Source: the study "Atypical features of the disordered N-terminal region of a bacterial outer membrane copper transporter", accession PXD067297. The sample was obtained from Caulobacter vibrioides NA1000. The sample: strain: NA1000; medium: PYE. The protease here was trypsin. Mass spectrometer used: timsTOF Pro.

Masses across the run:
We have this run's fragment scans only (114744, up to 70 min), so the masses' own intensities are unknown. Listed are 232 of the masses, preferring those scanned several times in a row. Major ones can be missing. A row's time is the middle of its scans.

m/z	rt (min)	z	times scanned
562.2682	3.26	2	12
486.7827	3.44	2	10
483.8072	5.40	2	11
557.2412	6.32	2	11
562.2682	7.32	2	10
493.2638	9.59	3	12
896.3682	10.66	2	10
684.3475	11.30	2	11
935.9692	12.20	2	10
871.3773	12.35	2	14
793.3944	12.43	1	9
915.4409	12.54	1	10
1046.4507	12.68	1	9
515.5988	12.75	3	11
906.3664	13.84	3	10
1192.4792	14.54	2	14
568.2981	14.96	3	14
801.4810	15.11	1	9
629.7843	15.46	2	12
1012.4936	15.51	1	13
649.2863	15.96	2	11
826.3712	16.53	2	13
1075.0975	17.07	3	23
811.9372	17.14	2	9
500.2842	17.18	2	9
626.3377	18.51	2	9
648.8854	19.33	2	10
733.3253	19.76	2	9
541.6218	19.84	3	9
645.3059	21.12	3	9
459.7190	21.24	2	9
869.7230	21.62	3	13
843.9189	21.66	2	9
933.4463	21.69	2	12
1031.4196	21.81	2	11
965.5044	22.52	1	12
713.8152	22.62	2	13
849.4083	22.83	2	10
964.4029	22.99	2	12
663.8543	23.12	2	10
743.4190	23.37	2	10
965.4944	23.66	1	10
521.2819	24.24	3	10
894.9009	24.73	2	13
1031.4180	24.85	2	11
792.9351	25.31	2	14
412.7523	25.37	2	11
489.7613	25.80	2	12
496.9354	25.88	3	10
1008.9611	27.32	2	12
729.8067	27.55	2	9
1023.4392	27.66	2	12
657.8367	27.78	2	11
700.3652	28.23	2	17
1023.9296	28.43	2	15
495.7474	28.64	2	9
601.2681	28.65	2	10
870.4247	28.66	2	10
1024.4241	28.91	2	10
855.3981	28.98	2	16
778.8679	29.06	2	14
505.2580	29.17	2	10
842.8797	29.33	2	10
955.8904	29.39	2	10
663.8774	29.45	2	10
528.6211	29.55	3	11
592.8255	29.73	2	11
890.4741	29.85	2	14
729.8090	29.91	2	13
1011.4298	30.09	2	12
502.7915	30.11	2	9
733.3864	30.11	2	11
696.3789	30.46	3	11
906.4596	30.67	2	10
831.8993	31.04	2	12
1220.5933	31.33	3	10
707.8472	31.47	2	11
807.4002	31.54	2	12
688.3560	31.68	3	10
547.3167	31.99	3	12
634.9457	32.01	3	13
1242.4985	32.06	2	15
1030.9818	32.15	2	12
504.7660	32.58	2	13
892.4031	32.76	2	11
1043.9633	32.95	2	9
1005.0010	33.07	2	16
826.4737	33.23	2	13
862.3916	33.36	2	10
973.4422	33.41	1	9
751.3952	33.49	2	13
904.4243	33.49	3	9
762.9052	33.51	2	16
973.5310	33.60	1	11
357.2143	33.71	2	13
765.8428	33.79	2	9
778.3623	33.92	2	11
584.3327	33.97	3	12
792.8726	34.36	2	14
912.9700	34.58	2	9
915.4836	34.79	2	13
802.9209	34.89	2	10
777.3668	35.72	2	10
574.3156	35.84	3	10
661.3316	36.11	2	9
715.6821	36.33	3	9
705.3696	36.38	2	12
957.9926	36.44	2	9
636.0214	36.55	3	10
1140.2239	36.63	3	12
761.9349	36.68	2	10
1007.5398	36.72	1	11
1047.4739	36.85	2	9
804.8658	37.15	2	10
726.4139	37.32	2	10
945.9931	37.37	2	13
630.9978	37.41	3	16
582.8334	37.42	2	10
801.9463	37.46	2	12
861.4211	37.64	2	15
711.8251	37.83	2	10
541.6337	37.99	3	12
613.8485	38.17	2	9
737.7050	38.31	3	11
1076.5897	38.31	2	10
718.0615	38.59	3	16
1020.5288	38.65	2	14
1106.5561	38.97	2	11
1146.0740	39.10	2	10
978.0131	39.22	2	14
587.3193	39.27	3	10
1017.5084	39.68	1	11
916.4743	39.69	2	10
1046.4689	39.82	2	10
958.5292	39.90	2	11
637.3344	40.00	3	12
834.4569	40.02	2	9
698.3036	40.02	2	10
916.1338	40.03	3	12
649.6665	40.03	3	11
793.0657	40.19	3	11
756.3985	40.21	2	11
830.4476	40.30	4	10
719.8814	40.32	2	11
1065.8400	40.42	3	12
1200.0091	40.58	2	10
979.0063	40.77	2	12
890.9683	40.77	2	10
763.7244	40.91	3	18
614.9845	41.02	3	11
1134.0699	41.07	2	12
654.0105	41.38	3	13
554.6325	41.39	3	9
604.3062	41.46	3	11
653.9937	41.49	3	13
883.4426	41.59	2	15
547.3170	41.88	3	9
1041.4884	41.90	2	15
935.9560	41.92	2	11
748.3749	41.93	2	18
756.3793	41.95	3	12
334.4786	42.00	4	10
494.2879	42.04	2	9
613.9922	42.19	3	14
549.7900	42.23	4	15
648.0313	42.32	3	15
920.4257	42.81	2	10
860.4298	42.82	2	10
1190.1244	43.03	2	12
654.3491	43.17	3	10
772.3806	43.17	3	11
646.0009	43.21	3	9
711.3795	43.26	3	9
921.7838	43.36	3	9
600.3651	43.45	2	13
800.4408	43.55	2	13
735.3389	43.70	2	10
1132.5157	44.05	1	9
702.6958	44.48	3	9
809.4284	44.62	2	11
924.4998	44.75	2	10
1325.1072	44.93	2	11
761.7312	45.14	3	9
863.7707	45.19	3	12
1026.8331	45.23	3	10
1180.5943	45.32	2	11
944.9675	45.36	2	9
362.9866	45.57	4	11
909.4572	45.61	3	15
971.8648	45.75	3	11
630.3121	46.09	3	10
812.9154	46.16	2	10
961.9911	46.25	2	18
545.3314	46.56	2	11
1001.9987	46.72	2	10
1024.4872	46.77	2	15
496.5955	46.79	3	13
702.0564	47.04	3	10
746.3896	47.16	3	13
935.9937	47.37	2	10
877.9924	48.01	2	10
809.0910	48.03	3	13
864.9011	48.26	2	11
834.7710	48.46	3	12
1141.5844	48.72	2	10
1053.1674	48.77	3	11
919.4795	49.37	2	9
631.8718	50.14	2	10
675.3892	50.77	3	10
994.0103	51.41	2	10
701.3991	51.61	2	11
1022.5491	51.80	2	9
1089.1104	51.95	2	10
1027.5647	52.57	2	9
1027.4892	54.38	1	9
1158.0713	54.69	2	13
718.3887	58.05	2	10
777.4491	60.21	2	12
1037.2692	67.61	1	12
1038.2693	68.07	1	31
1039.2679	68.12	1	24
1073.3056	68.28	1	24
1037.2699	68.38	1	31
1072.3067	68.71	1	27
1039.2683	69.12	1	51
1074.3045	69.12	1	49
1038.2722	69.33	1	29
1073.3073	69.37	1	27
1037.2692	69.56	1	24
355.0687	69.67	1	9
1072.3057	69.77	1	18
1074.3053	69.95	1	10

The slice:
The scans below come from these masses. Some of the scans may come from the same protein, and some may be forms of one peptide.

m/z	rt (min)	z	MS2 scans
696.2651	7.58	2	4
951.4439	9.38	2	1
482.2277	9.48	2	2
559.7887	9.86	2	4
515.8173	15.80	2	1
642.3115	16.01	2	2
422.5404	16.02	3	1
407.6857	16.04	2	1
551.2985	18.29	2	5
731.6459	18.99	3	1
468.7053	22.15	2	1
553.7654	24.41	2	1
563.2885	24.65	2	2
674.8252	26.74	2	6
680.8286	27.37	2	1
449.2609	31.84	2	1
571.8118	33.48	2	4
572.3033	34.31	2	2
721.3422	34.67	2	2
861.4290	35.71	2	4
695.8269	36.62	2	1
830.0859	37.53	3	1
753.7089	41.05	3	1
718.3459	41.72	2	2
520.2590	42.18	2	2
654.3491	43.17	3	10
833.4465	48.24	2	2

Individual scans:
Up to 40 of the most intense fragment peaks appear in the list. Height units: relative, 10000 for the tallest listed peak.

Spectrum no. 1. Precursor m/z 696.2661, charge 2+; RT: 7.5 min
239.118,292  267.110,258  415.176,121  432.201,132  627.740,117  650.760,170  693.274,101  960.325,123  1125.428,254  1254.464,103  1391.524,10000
Putative IDs:
1. HESC(cam)GQC(cam)TPC(cam)R 90%
Fragment ions: 432.201 y3, 693.274 y5, 1125.428 y9, 1254.464 y10, 627.740 y10²⁺, 267.110 b2, 960.325 b8, 415.176 y3-NH3, 239.118 a2, 1391.524 precursor

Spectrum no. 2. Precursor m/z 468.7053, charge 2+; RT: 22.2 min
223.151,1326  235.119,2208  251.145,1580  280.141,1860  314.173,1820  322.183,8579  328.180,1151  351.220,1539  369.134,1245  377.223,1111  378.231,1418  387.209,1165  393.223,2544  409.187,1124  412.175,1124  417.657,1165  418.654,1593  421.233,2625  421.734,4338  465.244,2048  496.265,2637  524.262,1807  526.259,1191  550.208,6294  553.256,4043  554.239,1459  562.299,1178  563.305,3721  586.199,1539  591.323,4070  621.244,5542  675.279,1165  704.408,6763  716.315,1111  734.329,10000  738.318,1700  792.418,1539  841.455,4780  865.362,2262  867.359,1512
Putative IDs:
1. AMLAHAC(cam)Y 99%
Fragment ions: 550.208 y4, 621.244 y5, 734.329 y6, 865.362 y7, 387.209 b4, 524.262 b5, 280.141 internal AHA, 369.134 internal HAC(cam), 393.223 internal LAHA

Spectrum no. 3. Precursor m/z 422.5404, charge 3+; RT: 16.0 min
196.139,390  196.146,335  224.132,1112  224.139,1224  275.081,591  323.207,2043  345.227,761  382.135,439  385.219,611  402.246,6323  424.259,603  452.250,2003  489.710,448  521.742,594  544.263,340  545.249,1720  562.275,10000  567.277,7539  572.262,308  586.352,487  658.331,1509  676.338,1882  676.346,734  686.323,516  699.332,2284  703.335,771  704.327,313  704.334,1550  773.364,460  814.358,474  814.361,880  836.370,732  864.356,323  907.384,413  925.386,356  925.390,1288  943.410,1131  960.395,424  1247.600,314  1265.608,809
Putative IDs: no peptide assigned

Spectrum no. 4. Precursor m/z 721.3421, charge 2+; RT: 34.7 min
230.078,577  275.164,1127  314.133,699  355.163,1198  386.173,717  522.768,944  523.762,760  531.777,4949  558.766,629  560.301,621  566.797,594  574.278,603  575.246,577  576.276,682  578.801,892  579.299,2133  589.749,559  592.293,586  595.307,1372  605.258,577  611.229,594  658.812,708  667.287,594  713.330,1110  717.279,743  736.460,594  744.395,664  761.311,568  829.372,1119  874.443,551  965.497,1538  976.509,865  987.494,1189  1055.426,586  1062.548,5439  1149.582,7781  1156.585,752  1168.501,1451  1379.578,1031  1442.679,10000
Putative IDs:
1. EYSPEQLTAFEK 90%
Fragment ions: 595.307 y5, 965.497 y8, 1062.548 y9, 531.777 y9²⁺, 1149.582 y10, 522.768 y9-H2O²⁺, 717.279 b6-NH3, 829.372 b7-H2O, 314.133 internal SPE, 355.163 internal PEQ

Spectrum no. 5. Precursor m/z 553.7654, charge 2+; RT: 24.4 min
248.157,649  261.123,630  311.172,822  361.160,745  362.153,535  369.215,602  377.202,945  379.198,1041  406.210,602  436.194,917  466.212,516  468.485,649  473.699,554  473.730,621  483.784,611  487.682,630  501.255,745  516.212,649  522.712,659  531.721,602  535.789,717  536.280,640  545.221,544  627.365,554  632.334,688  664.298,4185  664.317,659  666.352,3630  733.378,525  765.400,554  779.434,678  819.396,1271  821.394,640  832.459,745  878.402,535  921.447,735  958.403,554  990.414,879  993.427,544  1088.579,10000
Putative IDs:
1. LDDVDLTC(cam)R 90%
Fragment ions: 436.194 y3, 664.317 y5, 878.402 y7, 993.427 y8

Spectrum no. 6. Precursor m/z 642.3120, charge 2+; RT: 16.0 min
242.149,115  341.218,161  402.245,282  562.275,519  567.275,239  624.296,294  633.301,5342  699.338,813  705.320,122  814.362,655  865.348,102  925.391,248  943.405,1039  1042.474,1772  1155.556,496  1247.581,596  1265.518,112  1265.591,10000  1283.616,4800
Putative IDs:
1. QLVEDHC(cam)GGIR 99%
Fragment ions: 402.245 y4, 562.275 y5, 699.338 y6, 814.362 y7, 943.405 y8, 1042.474 y9, 1155.556 y10, 242.149 b2, 341.218 b3, 925.391 y8-H2O, 567.275 b5-H2O, 705.320 b6-NH3, 865.348 b7-NH3, 633.301 precursor-H2O²⁺, 1283.616 precursor

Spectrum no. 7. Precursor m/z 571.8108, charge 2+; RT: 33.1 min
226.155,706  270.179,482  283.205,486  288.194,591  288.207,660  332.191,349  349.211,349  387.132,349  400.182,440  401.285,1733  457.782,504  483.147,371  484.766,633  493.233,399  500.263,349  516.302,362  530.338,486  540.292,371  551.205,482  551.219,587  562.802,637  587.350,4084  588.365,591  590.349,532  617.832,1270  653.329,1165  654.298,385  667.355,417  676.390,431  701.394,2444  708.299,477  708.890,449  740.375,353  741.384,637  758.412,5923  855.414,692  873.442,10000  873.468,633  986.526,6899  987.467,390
Putative IDs:
1. GVLDGNGELIR 99%
Fragment ions: 288.207 y2, 401.285 y3, 530.338 y4, 587.350 y5, 701.394 y6, 758.412 y7, 873.442 y8, 986.526 y9, 270.179 b3, 855.414 b9, 741.384 y7-NH3, 484.766 y9-H2O²⁺, 562.802 precursor-H2O²⁺, 400.182 internal LDGN

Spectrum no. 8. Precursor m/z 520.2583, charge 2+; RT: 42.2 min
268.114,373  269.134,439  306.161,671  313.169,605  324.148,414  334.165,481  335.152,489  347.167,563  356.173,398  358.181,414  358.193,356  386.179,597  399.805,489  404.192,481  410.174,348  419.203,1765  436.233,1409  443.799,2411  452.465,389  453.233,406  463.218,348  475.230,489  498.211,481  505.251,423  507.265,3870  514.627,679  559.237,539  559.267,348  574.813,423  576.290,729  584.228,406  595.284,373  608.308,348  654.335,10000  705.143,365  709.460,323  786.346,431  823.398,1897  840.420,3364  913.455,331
Putative IDs:
1. GAAWFAGFGR 85%
2. none of these 15%
Fragment ions: 436.233 y4, 507.265 y5, 654.335 y6, 840.420 y7, 386.179 b4, 419.203 y4-NH3, 823.398 y7-NH3

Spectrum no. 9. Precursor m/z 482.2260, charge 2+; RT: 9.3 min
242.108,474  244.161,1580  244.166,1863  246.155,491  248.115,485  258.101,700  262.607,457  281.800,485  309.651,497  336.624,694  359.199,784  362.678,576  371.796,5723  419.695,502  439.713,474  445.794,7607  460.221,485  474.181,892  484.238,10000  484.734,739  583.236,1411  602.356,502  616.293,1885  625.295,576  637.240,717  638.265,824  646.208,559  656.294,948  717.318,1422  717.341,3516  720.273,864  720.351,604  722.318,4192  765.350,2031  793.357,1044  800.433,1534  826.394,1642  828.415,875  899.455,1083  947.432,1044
Putative IDs:
1. M(ox)VTGEADPK 90%
Fragment ions: 244.166 y2, 359.199 y3, 616.293 y6, 717.341 y7, 720.273 b7

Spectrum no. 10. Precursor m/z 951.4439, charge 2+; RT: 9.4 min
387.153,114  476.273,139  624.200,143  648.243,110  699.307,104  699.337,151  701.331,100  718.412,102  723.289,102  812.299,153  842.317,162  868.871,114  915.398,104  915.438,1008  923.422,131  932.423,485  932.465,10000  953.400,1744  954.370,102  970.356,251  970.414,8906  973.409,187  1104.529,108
Putative IDs: none found

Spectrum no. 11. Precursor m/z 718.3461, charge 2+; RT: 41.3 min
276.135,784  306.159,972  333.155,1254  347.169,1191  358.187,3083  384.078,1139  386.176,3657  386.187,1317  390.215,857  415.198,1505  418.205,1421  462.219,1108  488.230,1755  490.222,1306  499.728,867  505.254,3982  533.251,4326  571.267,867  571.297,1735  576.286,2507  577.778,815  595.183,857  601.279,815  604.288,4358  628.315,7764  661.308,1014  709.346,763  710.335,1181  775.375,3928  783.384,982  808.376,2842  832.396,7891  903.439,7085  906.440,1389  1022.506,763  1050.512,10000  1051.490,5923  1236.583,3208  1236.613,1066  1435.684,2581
Compared with scan 8, the neutral mass is about 396.18 Da heavier. The peaks in common include that scan's b4. Shifted by that mass: that scan's y4 to 832.396 (y8 here), y5 to 903.439 (y9 here), y6 to 1050.512 (y10 here), y7 to 1236.583 (y11 here).
Putative IDs:
1. GAAWFAGFGRPNNA 99%
Fragment ions: 415.198 y4, 571.297 y5, 628.315 y6, 775.375 y7, 832.396 y8, 903.439 y9, 1050.512 y10, 1236.583 y11, 386.187 b4, 533.251 b5, 604.288 b6, 661.308 b7, 808.376 b8, 358.187 a4, 505.254 a5, 709.346 precursor-H2O²⁺, 1435.684 precursor, 276.135 internal FAG, 333.155 internal AGFG

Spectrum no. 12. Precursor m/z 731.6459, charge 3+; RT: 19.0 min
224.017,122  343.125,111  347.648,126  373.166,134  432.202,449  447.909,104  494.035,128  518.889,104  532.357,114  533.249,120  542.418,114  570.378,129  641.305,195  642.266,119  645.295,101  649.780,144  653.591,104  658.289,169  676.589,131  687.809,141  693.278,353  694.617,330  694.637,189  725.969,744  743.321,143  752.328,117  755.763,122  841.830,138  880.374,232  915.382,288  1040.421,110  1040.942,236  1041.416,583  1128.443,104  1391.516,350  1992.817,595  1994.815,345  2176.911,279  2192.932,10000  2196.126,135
Putative IDs:
1. LSYFYKHESC(cam)GQC(cam)TPC(cam)R 99%
Fragment ions: 432.202 y3, 533.249 y4, 693.278 y5, 1391.516 y11, 841.830 y13²⁺, 915.382 y14²⁺, 1992.817 y15, 1040.421 y16²⁺, 658.289 b10²⁺, 649.780 b10-NH3²⁺, 725.969 precursor-NH3³⁺, 2192.932 precursor

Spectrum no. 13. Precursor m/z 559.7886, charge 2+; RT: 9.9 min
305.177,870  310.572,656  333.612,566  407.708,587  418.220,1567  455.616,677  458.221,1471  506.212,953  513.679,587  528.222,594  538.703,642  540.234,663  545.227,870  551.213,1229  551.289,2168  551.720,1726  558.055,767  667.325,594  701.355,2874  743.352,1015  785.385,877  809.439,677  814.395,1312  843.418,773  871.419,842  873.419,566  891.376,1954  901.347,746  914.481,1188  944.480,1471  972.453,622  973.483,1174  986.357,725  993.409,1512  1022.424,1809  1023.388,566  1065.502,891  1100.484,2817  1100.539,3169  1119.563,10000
Putative IDs:
1. GFGRPNNAGTK 99%
Fragment ions: 305.177 y3, 701.355 y7, 914.481 y9, 418.220 b4, 743.352 b7, 814.395 b8, 407.708 b8²⁺, 871.419 b9, 972.453 b10, 843.418 a9

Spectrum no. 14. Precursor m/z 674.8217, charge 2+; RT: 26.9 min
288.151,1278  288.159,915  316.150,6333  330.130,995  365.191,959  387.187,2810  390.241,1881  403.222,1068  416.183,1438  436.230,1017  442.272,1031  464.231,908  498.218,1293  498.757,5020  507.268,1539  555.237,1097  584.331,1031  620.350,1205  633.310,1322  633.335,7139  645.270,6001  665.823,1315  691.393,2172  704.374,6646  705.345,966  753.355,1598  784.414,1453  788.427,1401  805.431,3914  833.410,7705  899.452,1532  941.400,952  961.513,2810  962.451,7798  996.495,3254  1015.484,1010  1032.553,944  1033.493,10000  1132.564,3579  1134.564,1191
Putative IDs:
1. TDVAEEAGWATAK 99%
Fragment ions: 390.241 y4, 633.335 y6, 704.374 y7, 833.410 y8, 962.451 y9, 1033.493 y10, 1132.564 y11, 316.150 b3, 387.187 b4, 645.270 b6, 1015.484 y10-H2O, 498.218 b5-H2O, 941.400 b9-H2O, 288.159 a3, 665.823 precursor-H2O²⁺, 330.130 internal AEE

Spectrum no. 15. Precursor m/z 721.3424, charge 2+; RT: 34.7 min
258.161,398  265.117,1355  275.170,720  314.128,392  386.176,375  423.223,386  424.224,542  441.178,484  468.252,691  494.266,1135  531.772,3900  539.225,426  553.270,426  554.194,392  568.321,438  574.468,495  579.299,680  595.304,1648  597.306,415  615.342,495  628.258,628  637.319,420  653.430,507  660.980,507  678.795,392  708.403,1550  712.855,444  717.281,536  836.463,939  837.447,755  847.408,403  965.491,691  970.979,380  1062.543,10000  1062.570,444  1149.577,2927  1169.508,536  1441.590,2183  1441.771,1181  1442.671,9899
The same precursor as scan 4 and at about the same time. Recurring here: scan 4's y5, y8, y9, y9²⁺ and y10.
Putative IDs:
1. EYSPEQLTAFEK 99%
Fragment ions: 423.223 y3, 494.266 y4, 595.304 y5, 708.403 y6, 836.463 y7, 965.491 y8, 1062.543 y9, 531.772 y9²⁺, 1149.577 y10, 717.281 b6-NH3, 265.117 a2

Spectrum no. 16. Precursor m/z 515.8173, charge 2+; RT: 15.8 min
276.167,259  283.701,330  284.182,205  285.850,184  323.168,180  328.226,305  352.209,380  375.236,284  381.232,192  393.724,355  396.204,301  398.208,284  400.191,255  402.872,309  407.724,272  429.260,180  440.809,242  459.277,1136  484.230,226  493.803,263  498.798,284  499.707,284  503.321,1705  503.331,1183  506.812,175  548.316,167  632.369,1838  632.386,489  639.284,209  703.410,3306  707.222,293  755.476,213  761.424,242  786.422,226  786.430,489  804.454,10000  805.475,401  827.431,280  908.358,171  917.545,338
Putative IDs:
1. LITAEKVTR 99%
Fragment ions: 276.167 y2, 375.236 y3, 503.331 y4, 632.369 y5, 703.410 y6, 352.209 y6²⁺, 804.454 y7, 917.545 y8, 459.277 y8²⁺, 328.226 b3, 755.476 b7, 393.724 y7-H2O²⁺, 506.812 precursor-H2O²⁺

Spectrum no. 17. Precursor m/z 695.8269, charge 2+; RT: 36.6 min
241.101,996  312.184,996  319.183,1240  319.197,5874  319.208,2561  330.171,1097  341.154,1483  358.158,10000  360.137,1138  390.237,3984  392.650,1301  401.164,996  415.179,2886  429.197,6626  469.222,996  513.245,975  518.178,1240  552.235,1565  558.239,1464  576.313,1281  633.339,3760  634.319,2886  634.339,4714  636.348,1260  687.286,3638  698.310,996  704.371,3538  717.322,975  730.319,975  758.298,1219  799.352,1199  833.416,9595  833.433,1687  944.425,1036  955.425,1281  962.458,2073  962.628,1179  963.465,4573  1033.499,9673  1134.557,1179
Relative to scan 14, this peptide measures about 42.01 Da heavier. Shared peaks include scan 14's y4, y6, y7, y8, y9 and y10. Moved by the same mass: scan 14's b3 to 358.158, b4 to 429.197, b6 to 687.286.
Putative IDs:
1. (ac)-TDVAEEAGWATAK 99%
Fragment ions: 319.197 y3, 390.237 y4, 576.313 y5, 633.339 y6, 704.371 y7, 833.416 y8, 962.458 y9, 1033.499 y10, 358.158 b3, 429.197 b4, 558.239 b5, 687.286 b6, 330.171 a3, 401.164 internal AEEA, 415.179 internal DVAE

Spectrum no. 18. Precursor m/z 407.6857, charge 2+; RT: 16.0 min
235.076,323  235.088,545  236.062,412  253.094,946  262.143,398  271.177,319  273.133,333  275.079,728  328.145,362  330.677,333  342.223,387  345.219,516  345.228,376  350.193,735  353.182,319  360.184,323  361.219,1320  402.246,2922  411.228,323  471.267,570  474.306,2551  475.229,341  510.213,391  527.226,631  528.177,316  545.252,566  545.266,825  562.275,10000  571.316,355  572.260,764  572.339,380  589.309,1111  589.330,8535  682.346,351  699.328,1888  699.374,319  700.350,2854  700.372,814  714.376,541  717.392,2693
Against scan 6, the neutral mass is about 469.25 Da lighter. The peaks in common include scan 6's y4, y5 and y6.
Putative IDs:
1. DHC(cam)GGIR 98%
Fragment ions: 345.228 y3, 402.246 y4, 562.275 y5, 699.328 y6, 253.094 b2, 271.177 y2-NH3, 545.252 y5-NH3, 273.133 y5-NH3²⁺, 275.079 internal C(cam)GG

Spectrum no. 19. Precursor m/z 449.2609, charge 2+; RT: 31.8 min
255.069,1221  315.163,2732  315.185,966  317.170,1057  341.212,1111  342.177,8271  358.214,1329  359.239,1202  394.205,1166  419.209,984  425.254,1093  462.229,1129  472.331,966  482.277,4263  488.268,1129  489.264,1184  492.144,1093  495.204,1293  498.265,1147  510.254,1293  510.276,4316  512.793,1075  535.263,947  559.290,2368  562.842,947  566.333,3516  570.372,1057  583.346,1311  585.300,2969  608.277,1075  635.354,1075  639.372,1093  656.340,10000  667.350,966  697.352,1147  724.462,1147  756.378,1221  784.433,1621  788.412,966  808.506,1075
Putative IDs:
1. LKPPFPAGA 99%
Fragment ions: 315.163 y4, 462.229 y5, 559.290 y6, 656.340 y7, 784.433 y8, 566.333 b5-NH3

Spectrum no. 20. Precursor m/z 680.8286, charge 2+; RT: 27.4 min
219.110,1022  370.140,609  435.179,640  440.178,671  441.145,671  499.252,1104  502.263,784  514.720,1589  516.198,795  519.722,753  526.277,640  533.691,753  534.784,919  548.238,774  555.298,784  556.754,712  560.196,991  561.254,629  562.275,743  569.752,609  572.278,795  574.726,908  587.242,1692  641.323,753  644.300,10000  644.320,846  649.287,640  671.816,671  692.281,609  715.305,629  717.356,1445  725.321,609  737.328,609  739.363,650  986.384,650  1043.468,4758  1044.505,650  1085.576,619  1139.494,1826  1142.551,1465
Putative IDs:
1. AFVGDNLPDEQR 90%
Fragment ions: 644.300 y5, 1043.468 y9, 1142.551 y10, 219.110 b2, 717.356 b7, 739.363 y6-H2O, 587.242 b6-NH3, 671.816 precursor-H2O²⁺

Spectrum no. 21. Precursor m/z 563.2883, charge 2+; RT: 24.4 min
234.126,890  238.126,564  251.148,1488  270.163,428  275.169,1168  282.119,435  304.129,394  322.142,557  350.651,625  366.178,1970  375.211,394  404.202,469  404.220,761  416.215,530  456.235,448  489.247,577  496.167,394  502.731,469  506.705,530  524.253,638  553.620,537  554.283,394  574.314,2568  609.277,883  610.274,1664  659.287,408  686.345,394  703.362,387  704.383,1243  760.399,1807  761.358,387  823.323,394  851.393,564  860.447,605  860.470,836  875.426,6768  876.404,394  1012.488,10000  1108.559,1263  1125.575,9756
Putative IDs:
1. LHDWGLEGAK 99%
Fragment ions: 275.169 y3, 404.220 y4, 574.314 y6, 760.399 y7, 875.426 y8, 1012.488 y9, 251.148 b2, 366.178 b3, 609.277 b5, 851.393 b7, 554.283 precursor-H2O²⁺, 1125.575 precursor

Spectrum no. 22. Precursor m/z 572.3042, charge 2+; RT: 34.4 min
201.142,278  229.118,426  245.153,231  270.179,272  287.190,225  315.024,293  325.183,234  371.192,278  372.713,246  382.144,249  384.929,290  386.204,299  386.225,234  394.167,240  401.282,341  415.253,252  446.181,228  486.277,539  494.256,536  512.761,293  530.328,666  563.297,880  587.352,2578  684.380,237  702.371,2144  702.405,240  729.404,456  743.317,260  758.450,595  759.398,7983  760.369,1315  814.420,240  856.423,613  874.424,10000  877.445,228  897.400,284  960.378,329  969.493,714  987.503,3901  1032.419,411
Compared with scan 7, the neutral mass is about 0.99 Da heavier. The peaks in common include scan 7's b3, y3, y4 and y5. Moved by the same mass: scan 7's y6 to 702.371, y7 to 759.398, y8 to 874.424, y9 to 987.503.
Putative IDs:
1. GVLDGN(deam)GELIR 99%
Fragment ions: 401.282 y3, 530.328 y4, 587.352 y5, 702.371 y6, 759.398 y7, 874.424 y8, 987.503 y9, 494.256 y9²⁺, 270.179 b3, 743.317 b8, 969.493 b10, 371.192 y7-H2O²⁺, 856.423 y8-H2O, 563.297 precursor-H2O²⁺, 229.118 internal LD

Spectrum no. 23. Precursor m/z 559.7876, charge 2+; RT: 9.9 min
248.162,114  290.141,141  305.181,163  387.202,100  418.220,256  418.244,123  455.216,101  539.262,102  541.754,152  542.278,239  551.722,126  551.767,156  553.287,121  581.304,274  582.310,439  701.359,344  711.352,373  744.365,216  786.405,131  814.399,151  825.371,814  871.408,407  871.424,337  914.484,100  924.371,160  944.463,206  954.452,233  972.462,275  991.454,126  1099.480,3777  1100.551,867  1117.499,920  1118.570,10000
The same precursor as scan 13 and at about the same time. The peaks in common include scan 13's b4, b8, b9, b10, y3, y7 and y9.
Putative IDs:
1. GFGRPNNAGTK 90%
Fragment ions: 248.162 y2, 305.181 y3, 701.359 y7, 914.484 y9, 418.220 b4, 814.399 b8, 871.424 b9, 972.462 b10, 954.452 b10-H2O, 786.405 a8, 1118.570 precursor

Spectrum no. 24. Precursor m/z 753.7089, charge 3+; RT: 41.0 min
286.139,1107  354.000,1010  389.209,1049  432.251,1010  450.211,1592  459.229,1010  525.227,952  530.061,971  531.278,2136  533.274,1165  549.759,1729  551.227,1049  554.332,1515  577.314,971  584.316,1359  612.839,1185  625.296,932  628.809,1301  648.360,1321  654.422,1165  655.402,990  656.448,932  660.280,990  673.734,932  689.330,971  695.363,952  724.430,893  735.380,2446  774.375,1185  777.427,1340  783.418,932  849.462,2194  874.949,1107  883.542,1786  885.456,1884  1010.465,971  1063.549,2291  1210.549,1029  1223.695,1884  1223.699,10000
Putative IDs:
1. KDPDSNIEQAVDLGFVGEPTK 60%
2. none of these 40%
Fragment ions: 531.278 y5, 777.427 y7, 389.209 y7²⁺, 450.211 b8²⁺, 549.759 b10²⁺, 525.227 b5-H2O

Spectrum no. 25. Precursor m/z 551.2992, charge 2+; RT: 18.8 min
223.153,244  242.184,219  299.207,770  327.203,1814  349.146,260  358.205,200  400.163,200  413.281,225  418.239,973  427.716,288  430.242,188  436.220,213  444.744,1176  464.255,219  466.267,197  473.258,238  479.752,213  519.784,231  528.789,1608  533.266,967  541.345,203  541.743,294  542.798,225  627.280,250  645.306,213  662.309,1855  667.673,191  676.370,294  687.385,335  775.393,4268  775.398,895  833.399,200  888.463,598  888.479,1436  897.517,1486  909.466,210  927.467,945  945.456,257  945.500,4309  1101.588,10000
Putative IDs:
1. (cam)-VGILEDKDR 80%
2. none of these 20%
Fragment ions: 418.239 y3, 533.266 y4, 662.309 y5, 775.393 y6, 888.479 y7, 444.744 y7²⁺, 945.500 y8, 473.258 y8²⁺, 327.203 b3, 927.467 b8, 909.466 b8-H2O, 299.207 a3, 1101.588 precursor

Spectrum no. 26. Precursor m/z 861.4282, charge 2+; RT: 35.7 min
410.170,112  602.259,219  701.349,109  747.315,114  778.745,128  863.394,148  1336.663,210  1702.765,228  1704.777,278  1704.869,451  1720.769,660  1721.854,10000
Putative IDs:
1. GAAWFAGFGRPNNAGTK 60%
2. none of these 40%
Fragment ions: 701.349 y7, 1336.663 y13, 1721.854 precursor

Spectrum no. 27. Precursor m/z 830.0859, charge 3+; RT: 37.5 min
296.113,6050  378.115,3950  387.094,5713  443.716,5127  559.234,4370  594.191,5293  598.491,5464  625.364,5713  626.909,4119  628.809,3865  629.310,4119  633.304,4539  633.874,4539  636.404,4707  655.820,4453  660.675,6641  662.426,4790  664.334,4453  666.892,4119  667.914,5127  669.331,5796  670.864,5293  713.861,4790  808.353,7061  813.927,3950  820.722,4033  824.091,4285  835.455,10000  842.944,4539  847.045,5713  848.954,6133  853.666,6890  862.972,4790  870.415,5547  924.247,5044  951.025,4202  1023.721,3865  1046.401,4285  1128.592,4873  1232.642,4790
Putative IDs:
1. TKKDPDSNIEQAVDLGFVGEPTK 60%
2. none of these 40%
Fragment ions: 1232.642 y12, 443.716 b8²⁺, 628.809 b11²⁺, 713.861 b13²⁺, 655.820 b12-NH3²⁺, 824.091 precursor-H2O³⁺, 629.310 b11²⁺ M+1

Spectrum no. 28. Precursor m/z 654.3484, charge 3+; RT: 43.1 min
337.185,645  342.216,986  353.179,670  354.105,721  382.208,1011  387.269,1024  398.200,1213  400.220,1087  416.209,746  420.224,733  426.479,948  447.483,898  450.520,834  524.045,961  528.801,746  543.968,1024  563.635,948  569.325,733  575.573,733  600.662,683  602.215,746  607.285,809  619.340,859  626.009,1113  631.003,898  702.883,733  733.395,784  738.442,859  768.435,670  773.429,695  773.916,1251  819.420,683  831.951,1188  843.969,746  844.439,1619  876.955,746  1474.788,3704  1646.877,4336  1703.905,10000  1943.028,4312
Putative IDs:
1. SGLGTAAVIVMDKDTDLVR 90%
Fragment ions: 387.269 y3, 1474.788 y13, 773.429 y14²⁺, 1646.877 y15, 1703.905 y16, 416.209 b5, 844.439 b17²⁺, 398.200 b5-H2O

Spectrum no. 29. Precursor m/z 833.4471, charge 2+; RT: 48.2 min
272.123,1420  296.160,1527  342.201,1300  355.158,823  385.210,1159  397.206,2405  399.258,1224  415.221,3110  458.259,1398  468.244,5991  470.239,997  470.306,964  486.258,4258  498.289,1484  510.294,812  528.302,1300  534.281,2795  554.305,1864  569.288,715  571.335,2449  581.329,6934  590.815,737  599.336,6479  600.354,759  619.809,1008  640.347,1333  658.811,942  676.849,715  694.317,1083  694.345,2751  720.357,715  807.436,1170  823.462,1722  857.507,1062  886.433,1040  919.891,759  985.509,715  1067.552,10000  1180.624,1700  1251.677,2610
Putative IDs:
1. TLAEALPYIQIYDR 90%
Fragment ions: 694.345 y5, 807.436 y6, 1067.552 y8, 534.281 y8²⁺, 1180.624 y9, 590.815 y9²⁺, 1251.677 y10, 415.221 b4, 486.258 b5, 599.336 b6, 397.206 b4-H2O, 468.244 b5-H2O, 581.329 b6-H2O, 458.259 a5, 272.123 internal AEA, 385.210 internal LAEA

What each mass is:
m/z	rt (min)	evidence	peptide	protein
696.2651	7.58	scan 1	HESC(cam)GQC(cam)TPC(cam)R	nuoF
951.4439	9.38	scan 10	unassigned	-
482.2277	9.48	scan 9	M(ox)VTGEADPK	nuoF
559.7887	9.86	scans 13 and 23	GFGRPNNAGTK	nuoF
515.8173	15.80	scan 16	LITAEKVTR	argB
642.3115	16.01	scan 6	QLVEDHC(cam)GGIR	nuoF
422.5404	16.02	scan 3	unassigned	-
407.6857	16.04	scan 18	DHC(cam)GGIR	nuoF
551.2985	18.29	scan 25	(cam)-VGILEDKDR (uncertain)	nuoF, if the peptide is right
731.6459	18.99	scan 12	LSYFYKHESC(cam)GQC(cam)TPC(cam)R	nuoF
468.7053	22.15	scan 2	AMLAHAC(cam)Y	nuoF
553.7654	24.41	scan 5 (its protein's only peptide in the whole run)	LDDVDLTC(cam)R	Alpha/beta hydrolase family protein (A0A0H3CCI3) (rests on one peptide)
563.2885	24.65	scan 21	LHDWGLEGAK	nuoF
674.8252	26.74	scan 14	TDVAEEAGWATAK	argB
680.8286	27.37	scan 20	AFVGDNLPDEQR	malY
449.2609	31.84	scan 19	LKPPFPAGA	nuoF
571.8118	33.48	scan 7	GVLDGNGELIR	argB
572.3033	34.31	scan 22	GVLDGN(deam)GELIR	argB
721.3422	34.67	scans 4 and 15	EYSPEQLTAFEK	malY
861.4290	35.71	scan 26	GAAWFAGFGRPNNAGTK (uncertain)	nuoF, if the peptide is right
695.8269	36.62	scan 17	(ac)-TDVAEEAGWATAK	argB
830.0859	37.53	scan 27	TKKDPDSNIEQAVDLGFVGEPTK (uncertain)	argB, if the peptide is right
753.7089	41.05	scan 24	KDPDSNIEQAVDLGFVGEPTK (uncertain)	argB, if the peptide is right
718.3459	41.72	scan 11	GAAWFAGFGRPNNA	nuoF
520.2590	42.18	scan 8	GAAWFAGFGR	nuoF
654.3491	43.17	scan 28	SGLGTAAVIVMDKDTDLVR	nuoF
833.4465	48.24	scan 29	TLAEALPYIQIYDR	argB

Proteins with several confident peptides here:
- Scans 1, 2, 6, 8, 9, 11, 12, 13, 18, 19, 21, 23 and 28: 12 peptides of NADH-quinone oxidoreductase subunit F (nuoF, A0A0H3C9B9). These scans cover residues 18-27, 119-126, 195-203, 228-244, 268-278, 317-335, 340-356 and 369-377 of its 439 residues. Scans 25 and 26 may belong here too.
- Scans 4, 15 and 20: 2 peptides of Cytoplasmic membrane maltose transporter malY (malY, A0A0H3C9M4). These scans cover residues 125-136 and 204-215 of its 503 residues.
- Scans 7, 14, 16, 17, 22 and 29: 4 peptides of Acetylglutamate kinase (argB, B8GYF5). These scans cover residues 2-28, 138-146 and 229-239 of its 304 residues. Scans 24 and 27 may belong here too.